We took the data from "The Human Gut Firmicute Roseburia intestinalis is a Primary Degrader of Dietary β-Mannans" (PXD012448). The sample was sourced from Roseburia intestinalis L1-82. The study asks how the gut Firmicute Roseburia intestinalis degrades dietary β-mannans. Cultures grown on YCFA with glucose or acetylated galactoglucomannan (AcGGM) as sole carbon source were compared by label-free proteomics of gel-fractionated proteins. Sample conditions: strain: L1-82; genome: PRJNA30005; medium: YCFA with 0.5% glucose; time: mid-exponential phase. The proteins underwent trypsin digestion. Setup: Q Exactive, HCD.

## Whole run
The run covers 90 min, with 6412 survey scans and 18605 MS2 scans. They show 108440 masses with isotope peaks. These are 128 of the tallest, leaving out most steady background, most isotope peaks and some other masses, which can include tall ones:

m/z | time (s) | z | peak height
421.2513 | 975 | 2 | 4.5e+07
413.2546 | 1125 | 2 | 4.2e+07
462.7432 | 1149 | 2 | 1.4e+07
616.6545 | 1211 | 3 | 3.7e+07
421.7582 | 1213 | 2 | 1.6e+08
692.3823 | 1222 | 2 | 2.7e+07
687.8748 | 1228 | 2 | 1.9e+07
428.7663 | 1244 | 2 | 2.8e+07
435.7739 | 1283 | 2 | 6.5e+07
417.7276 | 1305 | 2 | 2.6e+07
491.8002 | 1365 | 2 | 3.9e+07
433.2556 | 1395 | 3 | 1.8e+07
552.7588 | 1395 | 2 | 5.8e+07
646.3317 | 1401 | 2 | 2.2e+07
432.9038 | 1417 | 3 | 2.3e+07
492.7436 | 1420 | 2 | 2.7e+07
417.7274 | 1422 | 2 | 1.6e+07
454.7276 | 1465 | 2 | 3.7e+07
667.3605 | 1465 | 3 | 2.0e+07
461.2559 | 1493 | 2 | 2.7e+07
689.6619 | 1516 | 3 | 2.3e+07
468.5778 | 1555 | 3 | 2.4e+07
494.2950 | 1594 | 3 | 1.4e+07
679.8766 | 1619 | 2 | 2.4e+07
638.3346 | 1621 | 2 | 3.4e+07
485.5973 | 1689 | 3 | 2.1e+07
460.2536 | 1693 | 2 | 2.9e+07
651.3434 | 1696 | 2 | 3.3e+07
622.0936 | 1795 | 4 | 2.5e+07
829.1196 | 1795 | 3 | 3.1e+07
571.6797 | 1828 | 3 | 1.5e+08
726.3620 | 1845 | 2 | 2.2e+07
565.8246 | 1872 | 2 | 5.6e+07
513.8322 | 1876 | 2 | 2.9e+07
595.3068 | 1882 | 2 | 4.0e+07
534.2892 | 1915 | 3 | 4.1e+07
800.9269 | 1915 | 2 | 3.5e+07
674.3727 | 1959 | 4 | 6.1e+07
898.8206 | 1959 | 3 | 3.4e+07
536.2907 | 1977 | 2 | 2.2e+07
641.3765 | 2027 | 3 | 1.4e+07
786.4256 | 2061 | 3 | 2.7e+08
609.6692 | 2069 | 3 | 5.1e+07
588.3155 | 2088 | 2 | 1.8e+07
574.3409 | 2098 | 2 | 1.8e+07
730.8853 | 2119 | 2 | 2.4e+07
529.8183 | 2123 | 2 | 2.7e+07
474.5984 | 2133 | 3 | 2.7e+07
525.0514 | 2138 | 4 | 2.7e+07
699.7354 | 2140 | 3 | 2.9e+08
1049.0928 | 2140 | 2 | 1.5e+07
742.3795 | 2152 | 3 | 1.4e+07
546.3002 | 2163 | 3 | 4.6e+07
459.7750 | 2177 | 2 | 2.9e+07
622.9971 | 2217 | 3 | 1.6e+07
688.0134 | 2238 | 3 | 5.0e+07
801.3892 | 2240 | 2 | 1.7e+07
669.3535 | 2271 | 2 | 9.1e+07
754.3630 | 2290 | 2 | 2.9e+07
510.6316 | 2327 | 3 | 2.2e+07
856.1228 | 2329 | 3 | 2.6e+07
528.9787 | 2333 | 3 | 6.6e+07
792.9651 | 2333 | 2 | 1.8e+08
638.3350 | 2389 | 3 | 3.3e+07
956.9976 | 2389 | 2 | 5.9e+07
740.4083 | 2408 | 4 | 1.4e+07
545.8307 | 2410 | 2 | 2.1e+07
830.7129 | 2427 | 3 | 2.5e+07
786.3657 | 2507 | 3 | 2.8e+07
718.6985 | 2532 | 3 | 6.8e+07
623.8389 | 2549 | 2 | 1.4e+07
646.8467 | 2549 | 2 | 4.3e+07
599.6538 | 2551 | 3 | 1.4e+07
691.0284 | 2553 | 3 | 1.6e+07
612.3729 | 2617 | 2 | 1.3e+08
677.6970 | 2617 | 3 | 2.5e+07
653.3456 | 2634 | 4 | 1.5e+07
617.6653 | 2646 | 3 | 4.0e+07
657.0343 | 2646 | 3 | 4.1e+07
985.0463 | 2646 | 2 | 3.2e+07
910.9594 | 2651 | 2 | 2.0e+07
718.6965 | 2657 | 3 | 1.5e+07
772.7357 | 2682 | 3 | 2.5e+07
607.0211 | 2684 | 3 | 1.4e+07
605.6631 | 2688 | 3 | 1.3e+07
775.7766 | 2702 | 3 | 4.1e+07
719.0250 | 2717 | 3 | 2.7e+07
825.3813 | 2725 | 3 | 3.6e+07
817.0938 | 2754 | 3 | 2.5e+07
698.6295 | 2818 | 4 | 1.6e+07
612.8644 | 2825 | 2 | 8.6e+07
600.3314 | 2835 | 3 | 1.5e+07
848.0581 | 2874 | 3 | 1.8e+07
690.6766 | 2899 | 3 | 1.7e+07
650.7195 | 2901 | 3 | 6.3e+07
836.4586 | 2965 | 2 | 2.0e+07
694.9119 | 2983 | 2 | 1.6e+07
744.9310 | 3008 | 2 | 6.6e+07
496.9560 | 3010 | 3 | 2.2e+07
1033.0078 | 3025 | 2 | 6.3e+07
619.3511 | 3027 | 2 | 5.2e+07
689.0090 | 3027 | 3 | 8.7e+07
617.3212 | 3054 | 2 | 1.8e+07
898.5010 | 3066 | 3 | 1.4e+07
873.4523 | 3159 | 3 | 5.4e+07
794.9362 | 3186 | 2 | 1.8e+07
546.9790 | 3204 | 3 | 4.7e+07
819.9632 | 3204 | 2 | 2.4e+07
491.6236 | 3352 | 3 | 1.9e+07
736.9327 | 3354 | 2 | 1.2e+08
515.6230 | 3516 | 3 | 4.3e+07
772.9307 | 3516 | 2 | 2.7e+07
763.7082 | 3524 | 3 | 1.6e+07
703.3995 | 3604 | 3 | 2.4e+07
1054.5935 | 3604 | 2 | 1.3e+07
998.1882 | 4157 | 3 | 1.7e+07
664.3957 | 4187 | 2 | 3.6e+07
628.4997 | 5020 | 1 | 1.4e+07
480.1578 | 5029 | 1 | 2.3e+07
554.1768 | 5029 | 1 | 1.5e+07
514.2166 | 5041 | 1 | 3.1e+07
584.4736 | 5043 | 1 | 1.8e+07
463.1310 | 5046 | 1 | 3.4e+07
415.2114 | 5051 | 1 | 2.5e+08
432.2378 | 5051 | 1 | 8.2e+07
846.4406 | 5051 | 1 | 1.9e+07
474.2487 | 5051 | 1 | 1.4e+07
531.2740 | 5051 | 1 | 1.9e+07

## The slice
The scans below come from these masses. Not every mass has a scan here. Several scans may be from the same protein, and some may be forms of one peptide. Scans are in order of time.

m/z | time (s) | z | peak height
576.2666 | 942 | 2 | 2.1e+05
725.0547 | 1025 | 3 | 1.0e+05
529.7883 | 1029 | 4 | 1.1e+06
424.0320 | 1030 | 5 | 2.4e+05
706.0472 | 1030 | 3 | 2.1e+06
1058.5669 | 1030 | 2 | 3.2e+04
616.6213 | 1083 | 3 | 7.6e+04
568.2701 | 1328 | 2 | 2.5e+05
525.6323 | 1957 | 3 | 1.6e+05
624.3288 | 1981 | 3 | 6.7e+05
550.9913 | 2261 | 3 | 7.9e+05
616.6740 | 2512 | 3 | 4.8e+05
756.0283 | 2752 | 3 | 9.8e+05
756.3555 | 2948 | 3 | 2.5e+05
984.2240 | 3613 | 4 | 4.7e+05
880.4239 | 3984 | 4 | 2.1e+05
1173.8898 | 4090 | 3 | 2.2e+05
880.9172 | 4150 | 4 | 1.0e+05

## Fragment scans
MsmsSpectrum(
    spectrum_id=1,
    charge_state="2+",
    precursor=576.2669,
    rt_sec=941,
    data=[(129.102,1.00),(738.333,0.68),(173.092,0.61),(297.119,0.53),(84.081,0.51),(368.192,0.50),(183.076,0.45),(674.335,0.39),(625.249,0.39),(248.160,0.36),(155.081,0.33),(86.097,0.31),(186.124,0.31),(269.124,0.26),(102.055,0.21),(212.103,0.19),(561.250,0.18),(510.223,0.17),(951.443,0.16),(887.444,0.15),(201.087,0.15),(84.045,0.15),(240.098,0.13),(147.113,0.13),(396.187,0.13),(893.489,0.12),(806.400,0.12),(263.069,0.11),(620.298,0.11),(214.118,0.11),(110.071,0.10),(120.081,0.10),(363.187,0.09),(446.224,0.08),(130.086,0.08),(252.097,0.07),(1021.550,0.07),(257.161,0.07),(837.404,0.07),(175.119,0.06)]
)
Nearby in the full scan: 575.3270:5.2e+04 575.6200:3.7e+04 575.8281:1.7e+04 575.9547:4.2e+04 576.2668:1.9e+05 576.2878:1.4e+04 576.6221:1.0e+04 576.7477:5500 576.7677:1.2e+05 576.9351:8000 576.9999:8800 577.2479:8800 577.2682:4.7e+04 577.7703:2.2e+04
Peptide matches:
* EAGGVLDM[Oxidation]DTK, 99%
Source protein: Formate acetyltransferase (pflB, C7G8N9)
Peaks accounted for:
y1-H2O	129.102
y6	738.333
a2	173.092
b4-H2O	297.119
immonium K-NH3	84.081
b2-H2O	183.076
y6-CH4SO	674.335
y5	625.249
y2	248.160
immonium L/I	86.097
a1	102.055
y5-CH4SO	561.250
y4	510.223
y9	951.443
y9-CH4SO	887.444
b2	201.087
immonium E-H2O	84.045
b3-H2O	240.098
y1	147.113
b5-H2O	396.187
internal DM[Oxidation]	263.069
internal GGV	214.118
y3	363.187
y4-CH4SO	446.224
y1-NH3	130.086
y7	837.404

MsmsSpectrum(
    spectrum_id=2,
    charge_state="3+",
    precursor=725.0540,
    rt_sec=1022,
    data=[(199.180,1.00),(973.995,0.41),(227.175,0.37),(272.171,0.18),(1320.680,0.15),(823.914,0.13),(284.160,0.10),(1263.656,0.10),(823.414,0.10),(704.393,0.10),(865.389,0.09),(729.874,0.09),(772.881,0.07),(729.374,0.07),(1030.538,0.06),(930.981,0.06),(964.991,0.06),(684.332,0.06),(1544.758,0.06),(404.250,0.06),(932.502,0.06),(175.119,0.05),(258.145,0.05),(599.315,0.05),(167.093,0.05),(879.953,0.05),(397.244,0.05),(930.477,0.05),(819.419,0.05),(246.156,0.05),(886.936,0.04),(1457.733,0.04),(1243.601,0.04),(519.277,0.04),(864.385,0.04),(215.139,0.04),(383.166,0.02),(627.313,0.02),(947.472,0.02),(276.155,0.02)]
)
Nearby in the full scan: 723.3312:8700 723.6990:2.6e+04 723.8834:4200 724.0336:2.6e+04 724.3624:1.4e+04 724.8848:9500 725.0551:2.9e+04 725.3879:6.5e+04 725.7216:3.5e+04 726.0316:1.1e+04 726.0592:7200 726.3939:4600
Peptide matches:
* IISTITSHGPAYLDK[Carbamidomethyl]DKEK, 75%
Source protein: Formate acetyltransferase (pflB, C7G8N9), if the peptide is right
Peaks accounted for:
a2	199.180
y17²⁺	973.995
b2	227.175
y11	1320.680
y14²⁺+i	823.914
y10	1263.656
y14²⁺	823.414
y5	704.393
y12²⁺+i	729.874
y13²⁺	772.881
y12²⁺	729.374
y18²⁺	1030.538
y16²⁺+i	930.981
y17-H2O²⁺	964.991
y13	1544.758
y3	404.250
y7	932.502
y2-H2O	258.145
y15²⁺	879.953
b4-H2O	397.244
y16²⁺	930.477
y6	819.419
y12	1457.733
y4	519.277
internal TI	215.139
internal TSHG	383.166
y2	276.155

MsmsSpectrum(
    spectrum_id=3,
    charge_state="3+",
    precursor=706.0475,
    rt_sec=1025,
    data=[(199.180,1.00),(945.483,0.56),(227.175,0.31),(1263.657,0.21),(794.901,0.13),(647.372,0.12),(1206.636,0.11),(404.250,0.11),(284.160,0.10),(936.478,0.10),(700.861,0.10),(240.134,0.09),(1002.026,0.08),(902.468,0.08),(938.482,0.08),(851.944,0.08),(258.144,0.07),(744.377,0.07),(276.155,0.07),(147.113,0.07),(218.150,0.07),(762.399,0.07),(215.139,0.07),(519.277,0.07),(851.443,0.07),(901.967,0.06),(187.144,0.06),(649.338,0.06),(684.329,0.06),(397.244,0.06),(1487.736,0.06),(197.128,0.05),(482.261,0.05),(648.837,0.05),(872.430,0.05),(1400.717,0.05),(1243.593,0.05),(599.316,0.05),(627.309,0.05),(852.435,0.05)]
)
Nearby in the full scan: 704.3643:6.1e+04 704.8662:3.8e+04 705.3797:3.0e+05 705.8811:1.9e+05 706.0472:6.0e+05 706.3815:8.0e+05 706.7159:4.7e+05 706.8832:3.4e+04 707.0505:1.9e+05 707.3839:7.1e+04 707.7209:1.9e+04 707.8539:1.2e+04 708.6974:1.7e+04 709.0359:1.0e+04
Peptide matches:
* IISTITSHGPAYLDKDKEK, 99%
Source protein: Formate acetyltransferase (pflB, C7G8N9)
Peaks accounted for:
a2	199.180
y17²⁺	945.483
b2	227.175
y11	1263.657
y14²⁺	794.901
y5	647.372
y10	1206.636
y3	404.250
y17-H2O²⁺	936.478
y12²⁺	700.861
y18²⁺	1002.026
y16²⁺+i	902.468
y15²⁺+i	851.944
y2-H2O	258.144
y13²⁺	744.377
y2	276.155
y1	147.113
y6	762.399
internal TI	215.139
y4	519.277
y15²⁺	851.443
y16²⁺	901.967
internal TI-CO	187.144
b4-H2O	397.244
y13	1487.736
internal TI-H2O	197.128
y12	1400.717

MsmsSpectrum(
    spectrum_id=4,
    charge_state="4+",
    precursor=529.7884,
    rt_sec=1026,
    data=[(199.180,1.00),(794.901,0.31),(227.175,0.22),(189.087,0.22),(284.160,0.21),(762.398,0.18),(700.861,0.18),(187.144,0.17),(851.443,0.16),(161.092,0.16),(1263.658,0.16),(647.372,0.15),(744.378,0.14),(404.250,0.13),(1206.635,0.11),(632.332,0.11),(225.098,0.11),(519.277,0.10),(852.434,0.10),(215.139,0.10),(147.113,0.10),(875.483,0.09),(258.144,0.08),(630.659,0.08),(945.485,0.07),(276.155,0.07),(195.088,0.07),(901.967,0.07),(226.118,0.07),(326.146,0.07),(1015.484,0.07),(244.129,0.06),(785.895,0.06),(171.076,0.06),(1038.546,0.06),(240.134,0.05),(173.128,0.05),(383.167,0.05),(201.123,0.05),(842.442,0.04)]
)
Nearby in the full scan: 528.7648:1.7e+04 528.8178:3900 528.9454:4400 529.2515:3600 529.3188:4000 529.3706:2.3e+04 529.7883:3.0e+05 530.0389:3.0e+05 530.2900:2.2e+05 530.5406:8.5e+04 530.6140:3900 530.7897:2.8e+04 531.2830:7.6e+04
The same neutral mass as scan 3, at another charge and at about the same time. Shared peaks include that scan's y10, y11, y12²⁺, y13²⁺, y14²⁺, y15²⁺, y16²⁺ and y17²⁺.
Peptide matches:
* IISTITSHGPAYLDKDKEK, 99%
Source protein: Formate acetyltransferase (pflB, C7G8N9)
Peaks accounted for:
a2	199.180
y14²⁺	794.901
b2	227.175
internal ST	189.087
y6	762.398
y12²⁺	700.861
internal TI-CO	187.144
y15²⁺	851.443
internal ST-CO	161.092
y11	1263.658
y5	647.372
y13²⁺	744.378
y3	404.250
y10	1206.635
y11²⁺	632.332
internal SH	225.098
y4	519.277
internal TI	215.139
y1	147.113
y7	875.483
y2-H2O	258.144
y17³⁺	630.659
y17²⁺	945.485
y2	276.155
internal HG	195.088
y16²⁺	901.967
internal GPA	226.118
internal TSH	326.146
internal DK	244.129
y14-H2O²⁺	785.895
internal ST-H2O	171.076
y8	1038.546
internal IS-CO	173.128
internal TSHG	383.167
internal IS	201.123
y15-H2O²⁺	842.442

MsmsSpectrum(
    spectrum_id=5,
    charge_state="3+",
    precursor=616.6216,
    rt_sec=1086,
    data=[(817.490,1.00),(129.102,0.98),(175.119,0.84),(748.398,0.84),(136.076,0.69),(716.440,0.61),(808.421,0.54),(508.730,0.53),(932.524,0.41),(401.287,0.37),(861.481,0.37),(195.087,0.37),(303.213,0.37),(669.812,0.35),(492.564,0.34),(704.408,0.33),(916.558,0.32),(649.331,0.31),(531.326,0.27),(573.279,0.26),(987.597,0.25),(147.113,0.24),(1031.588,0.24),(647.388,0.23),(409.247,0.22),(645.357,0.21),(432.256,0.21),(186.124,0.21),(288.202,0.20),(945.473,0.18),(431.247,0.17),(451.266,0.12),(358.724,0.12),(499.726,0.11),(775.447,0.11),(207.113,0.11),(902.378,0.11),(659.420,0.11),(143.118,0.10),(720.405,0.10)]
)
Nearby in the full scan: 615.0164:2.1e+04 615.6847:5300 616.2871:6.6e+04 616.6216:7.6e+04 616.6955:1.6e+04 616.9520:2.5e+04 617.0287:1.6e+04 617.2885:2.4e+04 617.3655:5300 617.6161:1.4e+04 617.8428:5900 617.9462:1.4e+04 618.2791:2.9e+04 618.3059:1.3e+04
Peptide matches:
* HGNSTQNYHYEDLIR via the M+1 peak, 98%
Source protein: Phospho-2-dehydro-3-deoxyheptonate aldolase (ROSINTL182_07545, C7GCB0)
Peaks accounted for:
y1	175.119
immonium Y	136.076
y6	808.421
y3	401.287
b2	195.087
y5	645.357
y2	288.202
y7	945.473
b8	902.378

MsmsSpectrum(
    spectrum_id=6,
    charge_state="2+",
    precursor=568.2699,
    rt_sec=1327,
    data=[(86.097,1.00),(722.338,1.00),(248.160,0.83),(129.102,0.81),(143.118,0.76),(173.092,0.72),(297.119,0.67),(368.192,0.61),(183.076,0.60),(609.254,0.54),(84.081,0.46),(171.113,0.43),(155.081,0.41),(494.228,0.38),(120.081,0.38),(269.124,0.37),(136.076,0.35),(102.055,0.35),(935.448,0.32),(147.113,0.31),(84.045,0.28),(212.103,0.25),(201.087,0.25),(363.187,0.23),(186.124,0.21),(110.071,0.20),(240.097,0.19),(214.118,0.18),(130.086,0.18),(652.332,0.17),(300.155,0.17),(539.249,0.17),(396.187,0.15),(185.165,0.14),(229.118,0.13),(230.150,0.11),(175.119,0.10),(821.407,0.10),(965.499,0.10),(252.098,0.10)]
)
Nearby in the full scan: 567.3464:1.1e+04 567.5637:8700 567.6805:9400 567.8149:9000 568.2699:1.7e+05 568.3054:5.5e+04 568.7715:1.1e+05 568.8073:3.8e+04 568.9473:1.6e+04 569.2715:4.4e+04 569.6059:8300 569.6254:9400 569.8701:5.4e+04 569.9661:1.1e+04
Against scan 1, this peptide measures about 15.99 Da lighter. The peaks in common include that scan's b2, y1, y2 and y3. Shifted by that mass: that scan's y4 to 494.228, y5 to 609.254, y6 to 722.338, y7 to 821.407, y9 to 935.448.
Peptide matches:
* EAGGVLDMDTK, 99%
Source protein: Formate acetyltransferase (pflB, C7G8N9)
Peaks accounted for:
immonium L/I	86.097
y6	722.338
y2	248.160
y1-H2O	129.102
a2	173.092
b4-H2O	297.119
b2-H2O	183.076
y5	609.254
immonium K-NH3	84.081
y4	494.228
a1	102.055
y9	935.448
y1	147.113
immonium E-H2O	84.045
b2	201.087
y3	363.187
b3-H2O	240.097
internal GGV	214.118
y1-NH3	130.086
b5-H2O	396.187
internal LD	229.118
y2-H2O	230.150
y7	821.407

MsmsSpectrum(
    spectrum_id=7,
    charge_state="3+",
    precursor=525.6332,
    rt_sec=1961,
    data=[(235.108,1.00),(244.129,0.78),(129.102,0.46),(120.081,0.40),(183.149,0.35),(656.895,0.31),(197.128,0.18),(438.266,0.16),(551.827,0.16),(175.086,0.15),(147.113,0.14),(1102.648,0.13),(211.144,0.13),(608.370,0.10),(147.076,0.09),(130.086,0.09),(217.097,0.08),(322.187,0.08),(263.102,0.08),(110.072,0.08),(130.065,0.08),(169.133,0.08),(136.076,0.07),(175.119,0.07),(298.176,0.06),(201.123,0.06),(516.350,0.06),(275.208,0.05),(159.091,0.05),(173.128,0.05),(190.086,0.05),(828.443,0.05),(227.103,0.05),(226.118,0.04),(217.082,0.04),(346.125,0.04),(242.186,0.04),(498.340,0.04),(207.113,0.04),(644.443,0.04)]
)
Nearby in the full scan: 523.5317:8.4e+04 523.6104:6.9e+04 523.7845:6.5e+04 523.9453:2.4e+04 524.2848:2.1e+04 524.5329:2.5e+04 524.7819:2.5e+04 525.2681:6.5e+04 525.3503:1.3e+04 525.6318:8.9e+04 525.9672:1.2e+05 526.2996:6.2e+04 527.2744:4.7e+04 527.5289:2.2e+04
Peptide matches:
* DFPLSEELKQLKK, 99%
Source protein: Phospho-2-dehydro-3-deoxyheptonate aldolase (ROSINTL182_07545, C7GCB0)
Peaks accounted for:
a2	235.108
y1-H2O	129.102
immonium F	120.081
internal PL-CO	183.149
y11²⁺	656.895
y11³⁺	438.266
y9²⁺	551.827
y1	147.113
y9	1102.648
internal PL	211.144
y10²⁺	608.370
y1-NH3	130.086
b2	263.102
internal PLS	298.176
internal LS	201.123
y4	516.350
y2	275.208
internal LS-CO	173.128
internal SE	217.082
internal SEE	346.125
internal LK	242.186
y4-H2O	498.340
y5	644.443

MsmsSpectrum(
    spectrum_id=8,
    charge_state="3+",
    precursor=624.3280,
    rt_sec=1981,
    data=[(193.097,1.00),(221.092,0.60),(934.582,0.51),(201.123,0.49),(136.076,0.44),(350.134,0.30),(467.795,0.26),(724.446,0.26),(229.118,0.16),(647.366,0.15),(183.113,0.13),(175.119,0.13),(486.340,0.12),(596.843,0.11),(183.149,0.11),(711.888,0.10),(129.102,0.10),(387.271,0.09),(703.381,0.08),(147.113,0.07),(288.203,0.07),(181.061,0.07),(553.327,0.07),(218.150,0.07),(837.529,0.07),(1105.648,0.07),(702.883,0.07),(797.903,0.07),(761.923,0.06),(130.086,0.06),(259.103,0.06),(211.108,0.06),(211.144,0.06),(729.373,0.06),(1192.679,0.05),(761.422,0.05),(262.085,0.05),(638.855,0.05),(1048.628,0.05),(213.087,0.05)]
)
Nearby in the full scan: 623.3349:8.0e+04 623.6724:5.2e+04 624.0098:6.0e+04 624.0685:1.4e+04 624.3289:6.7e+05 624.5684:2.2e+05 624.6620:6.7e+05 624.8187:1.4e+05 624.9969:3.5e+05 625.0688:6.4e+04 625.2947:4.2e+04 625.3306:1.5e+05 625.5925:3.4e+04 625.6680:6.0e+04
Peptide matches:
* GYEVETSGNPLTHVVLR, 99%
Source protein: Phospho-2-dehydro-3-deoxyheptonate aldolase (ROSINTL182_07545, C7GCB0)
Peaks accounted for:
a2	193.097
b2	221.092
y8	934.582
internal EV-CO	201.123
immonium Y	136.076
b3	350.134
y8²⁺	467.795
y6	724.446
internal EV	229.118
y12²⁺	647.366
y1	175.119
y4	486.340
y11²⁺	596.843
internal PL-CO	183.149
y13²⁺	711.888
y3	387.271
y13-NH3²⁺	703.381
y2	288.203
y10²⁺	553.327
y7	837.529
y10	1105.648
y13-H2O²⁺	702.883
y14²⁺+i	761.923
internal SGN	259.103
internal EV-H2O	211.108
internal PL	211.144
y11	1192.679
y14²⁺	761.422
y12-NH3²⁺	638.855
y9	1048.628

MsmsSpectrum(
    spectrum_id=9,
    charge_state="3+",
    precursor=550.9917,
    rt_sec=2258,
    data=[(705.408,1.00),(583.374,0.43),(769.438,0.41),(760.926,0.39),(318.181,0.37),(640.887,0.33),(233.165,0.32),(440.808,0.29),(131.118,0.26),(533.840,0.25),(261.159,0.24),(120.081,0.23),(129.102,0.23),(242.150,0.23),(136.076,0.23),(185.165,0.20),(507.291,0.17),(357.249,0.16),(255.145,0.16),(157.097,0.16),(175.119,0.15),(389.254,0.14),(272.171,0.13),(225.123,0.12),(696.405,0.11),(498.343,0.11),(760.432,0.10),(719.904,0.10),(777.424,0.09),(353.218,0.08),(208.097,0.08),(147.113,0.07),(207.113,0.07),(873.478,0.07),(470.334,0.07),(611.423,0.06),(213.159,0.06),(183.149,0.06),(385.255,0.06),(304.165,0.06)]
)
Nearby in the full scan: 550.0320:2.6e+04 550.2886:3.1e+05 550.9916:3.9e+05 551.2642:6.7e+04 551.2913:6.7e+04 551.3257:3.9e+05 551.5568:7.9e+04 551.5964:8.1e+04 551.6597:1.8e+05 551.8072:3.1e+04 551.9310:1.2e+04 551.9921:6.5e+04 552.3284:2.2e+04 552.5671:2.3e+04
Peptide matches:
* IQEDVADRLIIIPR, 99%
Source protein: Phospho-2-dehydro-3-deoxyheptonate aldolase (ROSINTL182_07545, C7GCB0)
Peaks accounted for:
y12²⁺	705.408
y10²⁺	583.374
y13²⁺	769.438
y13-NH3²⁺	760.926
y11²⁺	640.887
y7²⁺	440.808
y9²⁺	533.840
b2	242.150
y2-NH3	255.145
y1	175.119
y2	272.171
b2-NH3	225.123
y12-H2O²⁺	696.405
y4	498.343
y13-H2O²⁺	760.432
y5	611.423
y3	385.255

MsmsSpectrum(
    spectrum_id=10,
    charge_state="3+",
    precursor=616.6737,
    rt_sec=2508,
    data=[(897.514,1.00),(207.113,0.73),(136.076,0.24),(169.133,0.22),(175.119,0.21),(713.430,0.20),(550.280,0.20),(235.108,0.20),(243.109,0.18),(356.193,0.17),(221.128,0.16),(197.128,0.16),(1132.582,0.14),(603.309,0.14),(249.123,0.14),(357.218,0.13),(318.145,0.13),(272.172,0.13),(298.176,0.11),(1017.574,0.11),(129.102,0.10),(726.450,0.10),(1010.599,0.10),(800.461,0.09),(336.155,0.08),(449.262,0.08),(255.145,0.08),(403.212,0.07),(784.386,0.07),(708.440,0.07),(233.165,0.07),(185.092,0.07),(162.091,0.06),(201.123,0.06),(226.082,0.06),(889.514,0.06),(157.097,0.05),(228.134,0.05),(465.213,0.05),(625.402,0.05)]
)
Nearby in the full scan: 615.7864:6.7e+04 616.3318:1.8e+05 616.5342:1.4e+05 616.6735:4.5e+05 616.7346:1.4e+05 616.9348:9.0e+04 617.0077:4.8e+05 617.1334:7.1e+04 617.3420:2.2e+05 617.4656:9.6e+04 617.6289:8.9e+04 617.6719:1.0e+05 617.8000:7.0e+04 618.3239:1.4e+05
Peptide matches:
* SFTFLNQLPSPAEIKR, 90%
Source protein: Phospho-2-dehydro-3-deoxyheptonate aldolase (ROSINTL182_07545, C7GCB0)
Peaks accounted for:
y8	897.514
a2	207.113
y1	175.119
y6	713.430
b2	235.108
internal NQ	243.109
internal LNQ	356.193
internal FT-CO	221.128
internal FT	249.123
y6²⁺	357.218
b3-H2O	318.145
internal LPS	298.176
y9	1010.599
y7	800.461
b3	336.155
y8²⁺	449.262
internal PS	185.092
internal PS-CO	157.097
internal LN	228.134
b4-H2O	465.213

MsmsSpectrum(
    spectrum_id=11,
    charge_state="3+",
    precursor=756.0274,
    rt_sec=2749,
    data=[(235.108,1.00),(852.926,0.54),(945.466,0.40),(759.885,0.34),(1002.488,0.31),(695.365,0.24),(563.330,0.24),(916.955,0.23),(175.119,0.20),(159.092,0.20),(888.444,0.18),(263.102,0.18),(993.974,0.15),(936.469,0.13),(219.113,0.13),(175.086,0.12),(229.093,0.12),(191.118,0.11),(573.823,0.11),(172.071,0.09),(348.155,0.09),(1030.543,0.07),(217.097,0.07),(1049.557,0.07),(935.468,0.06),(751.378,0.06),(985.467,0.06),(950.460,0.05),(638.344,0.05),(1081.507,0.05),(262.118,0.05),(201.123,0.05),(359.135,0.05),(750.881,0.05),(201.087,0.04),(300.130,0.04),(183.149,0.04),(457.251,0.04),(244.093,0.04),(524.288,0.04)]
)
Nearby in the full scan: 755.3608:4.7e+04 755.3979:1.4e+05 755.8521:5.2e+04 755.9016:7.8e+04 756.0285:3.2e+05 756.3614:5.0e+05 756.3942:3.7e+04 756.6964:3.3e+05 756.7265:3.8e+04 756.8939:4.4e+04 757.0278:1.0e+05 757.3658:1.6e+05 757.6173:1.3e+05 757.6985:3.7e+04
Peptide matches:
* DFNGGAWENEVNVRDFIQR, 99%
Source protein: Formate acetyltransferase (pflB, C7G8N9)
Peaks accounted for:
a2	235.108
y13²⁺	852.926
y16²⁺	945.466
y12²⁺	759.885
y17²⁺	1002.488
y11²⁺	695.365
y4	563.330
y15²⁺	916.955
y1	175.119
immonium W	159.092
y14²⁺	888.444
b2	263.102
y17-NH3²⁺	993.974
y16-H2O²⁺	936.469
internal NGG	229.093
y9²⁺	573.823
internal NG	172.071
y8-NH3	1030.543
y12-NH3²⁺	751.378
y10²⁺	638.344
internal FN	262.118
b3-H2O	359.135
y12-H2O²⁺	750.881
internal NGGA	300.130
internal EN	244.093
y8²⁺	524.288

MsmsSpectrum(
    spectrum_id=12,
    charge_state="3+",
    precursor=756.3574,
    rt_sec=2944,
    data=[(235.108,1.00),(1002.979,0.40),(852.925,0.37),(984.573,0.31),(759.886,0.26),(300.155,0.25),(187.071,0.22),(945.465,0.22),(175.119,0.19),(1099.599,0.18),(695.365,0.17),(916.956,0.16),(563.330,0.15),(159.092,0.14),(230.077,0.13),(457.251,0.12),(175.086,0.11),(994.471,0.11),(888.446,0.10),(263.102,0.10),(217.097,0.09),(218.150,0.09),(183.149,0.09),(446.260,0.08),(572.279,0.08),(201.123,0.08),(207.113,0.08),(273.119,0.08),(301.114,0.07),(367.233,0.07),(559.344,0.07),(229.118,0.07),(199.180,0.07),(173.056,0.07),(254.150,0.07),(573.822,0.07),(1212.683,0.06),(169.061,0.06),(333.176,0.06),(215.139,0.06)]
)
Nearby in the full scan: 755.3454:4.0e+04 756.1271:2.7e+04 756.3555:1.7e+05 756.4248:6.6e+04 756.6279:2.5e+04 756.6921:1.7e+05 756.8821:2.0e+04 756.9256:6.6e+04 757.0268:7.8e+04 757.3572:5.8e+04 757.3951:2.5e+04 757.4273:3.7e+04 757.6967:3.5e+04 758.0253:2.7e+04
Against scan 11, the neutral mass is about 0.99 Da heavier. The peaks in common include scan 11's y4, y9²⁺, y11²⁺, y12²⁺, y13²⁺, y14²⁺, y15²⁺ and y16²⁺. Moved by the same mass, divided by the ion's charge: scan 11's y17²⁺ to 1002.979.
Peptide matches:
* DFN[Deamidated]GGAWENEVNVRDFIQR, 90%
Source protein: Formate acetyltransferase (pflB, C7G8N9)
Peaks accounted for:
a2	235.108
y17²⁺	1002.979
y13²⁺	852.925
y12²⁺	759.886
y16²⁺	945.465
y1	175.119
y11²⁺	695.365
y15²⁺	916.956
y4	563.330
immonium W	159.092
internal N[Deamidated]GG	230.077
y17-NH3²⁺	994.471
y14²⁺	888.446
b2	263.102
internal EV-CO	201.123
internal N[Deamidated]GGA	301.114
internal EV	229.118
internal N[Deamidated]G	173.056
y9²⁺	573.822

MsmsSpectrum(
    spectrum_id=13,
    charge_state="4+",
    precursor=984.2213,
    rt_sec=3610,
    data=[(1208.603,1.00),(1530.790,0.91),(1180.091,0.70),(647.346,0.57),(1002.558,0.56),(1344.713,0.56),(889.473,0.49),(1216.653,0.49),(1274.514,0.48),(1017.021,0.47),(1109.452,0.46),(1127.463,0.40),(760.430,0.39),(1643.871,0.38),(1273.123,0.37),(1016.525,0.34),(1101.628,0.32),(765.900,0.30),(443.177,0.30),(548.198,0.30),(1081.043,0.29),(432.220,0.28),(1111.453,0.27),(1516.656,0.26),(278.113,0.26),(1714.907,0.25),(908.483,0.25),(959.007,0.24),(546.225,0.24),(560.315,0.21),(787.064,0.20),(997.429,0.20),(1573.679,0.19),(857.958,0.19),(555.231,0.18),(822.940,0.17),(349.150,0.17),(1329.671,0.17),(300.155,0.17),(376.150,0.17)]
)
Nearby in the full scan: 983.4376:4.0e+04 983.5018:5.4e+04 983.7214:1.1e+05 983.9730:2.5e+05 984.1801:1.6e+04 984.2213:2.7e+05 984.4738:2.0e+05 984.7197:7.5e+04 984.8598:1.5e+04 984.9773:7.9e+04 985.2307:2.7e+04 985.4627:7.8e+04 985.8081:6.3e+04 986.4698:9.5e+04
Peptide matches:
* NYKPYDGDSSFLEGPTEDTTALWQDVLELSKQER via the M+2 peak, 99%
Source protein: Formate acetyltransferase (pflB, C7G8N9)
Peaks accounted for:
y21²⁺	1208.603
y12	1530.790
y20²⁺	1180.091
y5	647.346
y8	1002.558
y11	1344.713
y7	889.473
y10	1216.653
y17²⁺+i	1017.021
b10-H2O	1109.452
b10	1127.463
y6	760.430
y13	1643.871
y22²⁺	1273.123
y17²⁺	1016.525
y9	1101.628
y12²⁺	765.900
internal PTED	443.177
internal PYDGD	548.198
y18²⁺	1081.043
y3	432.220
b13	1516.656
b2	278.113
y14	1714.907
y15²⁺	908.483
y16²⁺	959.007
y4	560.315
y20³⁺	787.064
b14	1573.679
y14²⁺	857.958
b10-H2O²⁺	555.231
y23²⁺	1329.671
internal LEG	300.155
internal PYD	376.150

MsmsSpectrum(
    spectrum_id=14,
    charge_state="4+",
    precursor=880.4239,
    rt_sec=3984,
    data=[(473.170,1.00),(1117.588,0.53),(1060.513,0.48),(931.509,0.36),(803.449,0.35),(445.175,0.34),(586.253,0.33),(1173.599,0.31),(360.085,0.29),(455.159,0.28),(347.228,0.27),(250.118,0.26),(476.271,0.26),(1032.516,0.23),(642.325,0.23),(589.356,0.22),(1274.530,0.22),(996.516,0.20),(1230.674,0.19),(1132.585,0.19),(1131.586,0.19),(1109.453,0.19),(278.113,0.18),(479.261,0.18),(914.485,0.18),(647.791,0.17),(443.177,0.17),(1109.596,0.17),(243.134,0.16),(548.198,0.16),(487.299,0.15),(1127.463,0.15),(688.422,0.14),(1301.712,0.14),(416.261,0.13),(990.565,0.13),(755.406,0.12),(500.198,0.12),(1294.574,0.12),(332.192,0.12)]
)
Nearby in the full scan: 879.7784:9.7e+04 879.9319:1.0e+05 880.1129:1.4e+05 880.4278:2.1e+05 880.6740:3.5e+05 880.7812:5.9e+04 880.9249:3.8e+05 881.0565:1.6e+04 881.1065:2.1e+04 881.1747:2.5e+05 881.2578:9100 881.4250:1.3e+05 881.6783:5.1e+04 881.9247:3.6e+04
Peptide matches:
* NYKPYDGDSSFLEGPTEDTTALWQDVLELSK, 90%
Source protein: Formate acetyltransferase (pflB, C7G8N9)
Peaks accounted for:
y9	1117.588
y8	931.509
y7	803.449
y3	347.228
a2	250.118
y4	476.271
y5	589.356
b11	1274.530
y10	1230.674
b10-H2O	1109.453
b2	278.113
y8-NH3	914.485
internal PTED	443.177
internal LE	243.134
internal PYDGD	548.198
b10	1127.463
y6	688.422
y11	1301.712
b23²⁺	1294.574

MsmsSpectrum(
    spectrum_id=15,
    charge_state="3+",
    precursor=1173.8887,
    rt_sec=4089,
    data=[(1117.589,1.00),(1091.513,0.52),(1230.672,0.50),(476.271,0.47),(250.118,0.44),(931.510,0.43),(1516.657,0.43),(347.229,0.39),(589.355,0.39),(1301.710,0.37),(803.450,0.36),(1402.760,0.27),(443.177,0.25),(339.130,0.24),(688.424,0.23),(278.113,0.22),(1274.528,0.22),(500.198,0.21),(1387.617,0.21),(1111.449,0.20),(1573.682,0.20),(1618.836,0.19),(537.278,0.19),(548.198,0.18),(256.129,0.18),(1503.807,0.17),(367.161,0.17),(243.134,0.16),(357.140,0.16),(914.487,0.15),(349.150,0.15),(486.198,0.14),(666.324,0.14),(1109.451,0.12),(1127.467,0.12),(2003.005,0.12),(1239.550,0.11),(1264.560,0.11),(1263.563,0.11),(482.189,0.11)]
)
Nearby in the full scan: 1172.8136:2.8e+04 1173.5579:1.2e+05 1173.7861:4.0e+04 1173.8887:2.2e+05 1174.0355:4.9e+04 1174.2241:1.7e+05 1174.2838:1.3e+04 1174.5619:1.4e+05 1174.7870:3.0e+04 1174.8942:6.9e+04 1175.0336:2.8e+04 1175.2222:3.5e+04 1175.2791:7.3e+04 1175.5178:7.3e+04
Peptide matches:
* NYKPYDGDSSFLEGPTEDTTALWQDVLELSK via the M+1 peak, 99%
Source protein: Formate acetyltransferase (pflB, C7G8N9)
Peaks accounted for:
y9	1117.589
y10	1230.672
y4	476.271
a2	250.118
y8	931.510
b13	1516.657
y3	347.229
y5	589.355
y11	1301.710
y7	803.450
y12	1402.760
internal PTED	443.177
y6	688.424
b2	278.113
b11	1274.528
b12	1387.617
b14	1573.682
y14	1618.836
internal PYDGD	548.198
internal GPT	256.129
y13	1503.807
internal LE	243.134
y8-NH3	914.487
b5	666.324
b10-H2O	1109.451
b10	1127.467
y18	2003.005

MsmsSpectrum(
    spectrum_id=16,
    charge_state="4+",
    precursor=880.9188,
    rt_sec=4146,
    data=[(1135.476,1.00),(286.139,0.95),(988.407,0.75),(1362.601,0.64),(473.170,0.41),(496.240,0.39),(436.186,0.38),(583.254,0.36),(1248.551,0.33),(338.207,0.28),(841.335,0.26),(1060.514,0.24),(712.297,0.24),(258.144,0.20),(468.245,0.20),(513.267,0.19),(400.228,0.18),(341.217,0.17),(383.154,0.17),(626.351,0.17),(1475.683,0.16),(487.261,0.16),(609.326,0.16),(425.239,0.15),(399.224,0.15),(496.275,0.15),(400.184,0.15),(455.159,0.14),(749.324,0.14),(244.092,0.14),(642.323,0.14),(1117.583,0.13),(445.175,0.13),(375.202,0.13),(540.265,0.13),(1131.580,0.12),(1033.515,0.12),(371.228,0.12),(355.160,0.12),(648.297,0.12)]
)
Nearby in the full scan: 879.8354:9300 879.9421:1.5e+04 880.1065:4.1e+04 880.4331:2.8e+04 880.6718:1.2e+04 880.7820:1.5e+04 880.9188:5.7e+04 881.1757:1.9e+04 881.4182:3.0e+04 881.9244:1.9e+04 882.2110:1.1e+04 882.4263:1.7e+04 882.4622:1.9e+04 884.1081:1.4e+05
Peptide matches:
* NYKPYDGDSSFLEGPTEDTTALWQDVLELSK via the M+2 peak, 20%
* N[Deamidated]YKPYDGDSSFLEGPTEDTTALWQDVLELSK via the M+1 peak, 5%
Source protein: Formate acetyltransferase (pflB, C7G8N9), if the peptide is right
Peaks accounted for (first sequence):
y9	1117.583

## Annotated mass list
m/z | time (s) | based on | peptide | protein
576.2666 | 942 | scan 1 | EAGGVLDM[Oxidation]DTK | pflB
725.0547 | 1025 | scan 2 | IISTITSHGPAYLDK[Carbamidomethyl]DKEK (uncertain) | pflB, if the peptide is right
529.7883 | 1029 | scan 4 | IISTITSHGPAYLDKDKEK | pflB
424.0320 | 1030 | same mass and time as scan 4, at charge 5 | IISTITSHGPAYLDKDKEK | pflB
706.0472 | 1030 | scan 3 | IISTITSHGPAYLDKDKEK | pflB
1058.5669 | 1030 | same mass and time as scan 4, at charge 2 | IISTITSHGPAYLDKDKEK | pflB
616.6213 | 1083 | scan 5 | HGNSTQNYHYEDLIR via the M+1 peak | Phospho-2-dehydro-3-deoxyheptonate aldolase (C7GCB0)
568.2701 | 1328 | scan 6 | EAGGVLDMDTK | pflB
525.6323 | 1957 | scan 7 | DFPLSEELKQLKK | Phospho-2-dehydro-3-deoxyheptonate aldolase (C7GCB0)
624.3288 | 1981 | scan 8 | GYEVETSGNPLTHVVLR | Phospho-2-dehydro-3-deoxyheptonate aldolase (C7GCB0)
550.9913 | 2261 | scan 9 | IQEDVADRLIIIPR | Phospho-2-dehydro-3-deoxyheptonate aldolase (C7GCB0)
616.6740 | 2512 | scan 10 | SFTFLNQLPSPAEIKR | Phospho-2-dehydro-3-deoxyheptonate aldolase (C7GCB0)
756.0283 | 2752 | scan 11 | DFNGGAWENEVNVRDFIQR | pflB
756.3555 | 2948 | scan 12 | DFN[Deamidated]GGAWENEVNVRDFIQR | pflB
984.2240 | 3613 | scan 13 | NYKPYDGDSSFLEGPTEDTTALWQDVLELSKQER via the M+2 peak | pflB
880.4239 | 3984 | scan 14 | NYKPYDGDSSFLEGPTEDTTALWQDVLELSK | pflB
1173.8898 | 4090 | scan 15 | NYKPYDGDSSFLEGPTEDTTALWQDVLELSK via the M+1 peak | pflB
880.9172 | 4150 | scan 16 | NYKPYDGDSSFLEGPTEDTTALWQDVLELSK via the M+2 peak (only a guess) | pflB, if the peptide is right

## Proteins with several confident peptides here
- Scans 1, 3, 4, 6, 11, 12, 13, 14 and 15: 5 peptides of Formate acetyltransferase (pflB, C7G8N9). These scans cover residues 28-110 of its 763 residues. Scans 2 and 16 may belong here too.
- Scans 5, 7, 8, 9 and 10: 5 peptides of Phospho-2-dehydro-3-deoxyheptonate aldolase (ROSINTL182_07545, C7GCB0). These scans cover residues 6-34, 76-89, 212-228 and 234-248 of its 347 residues.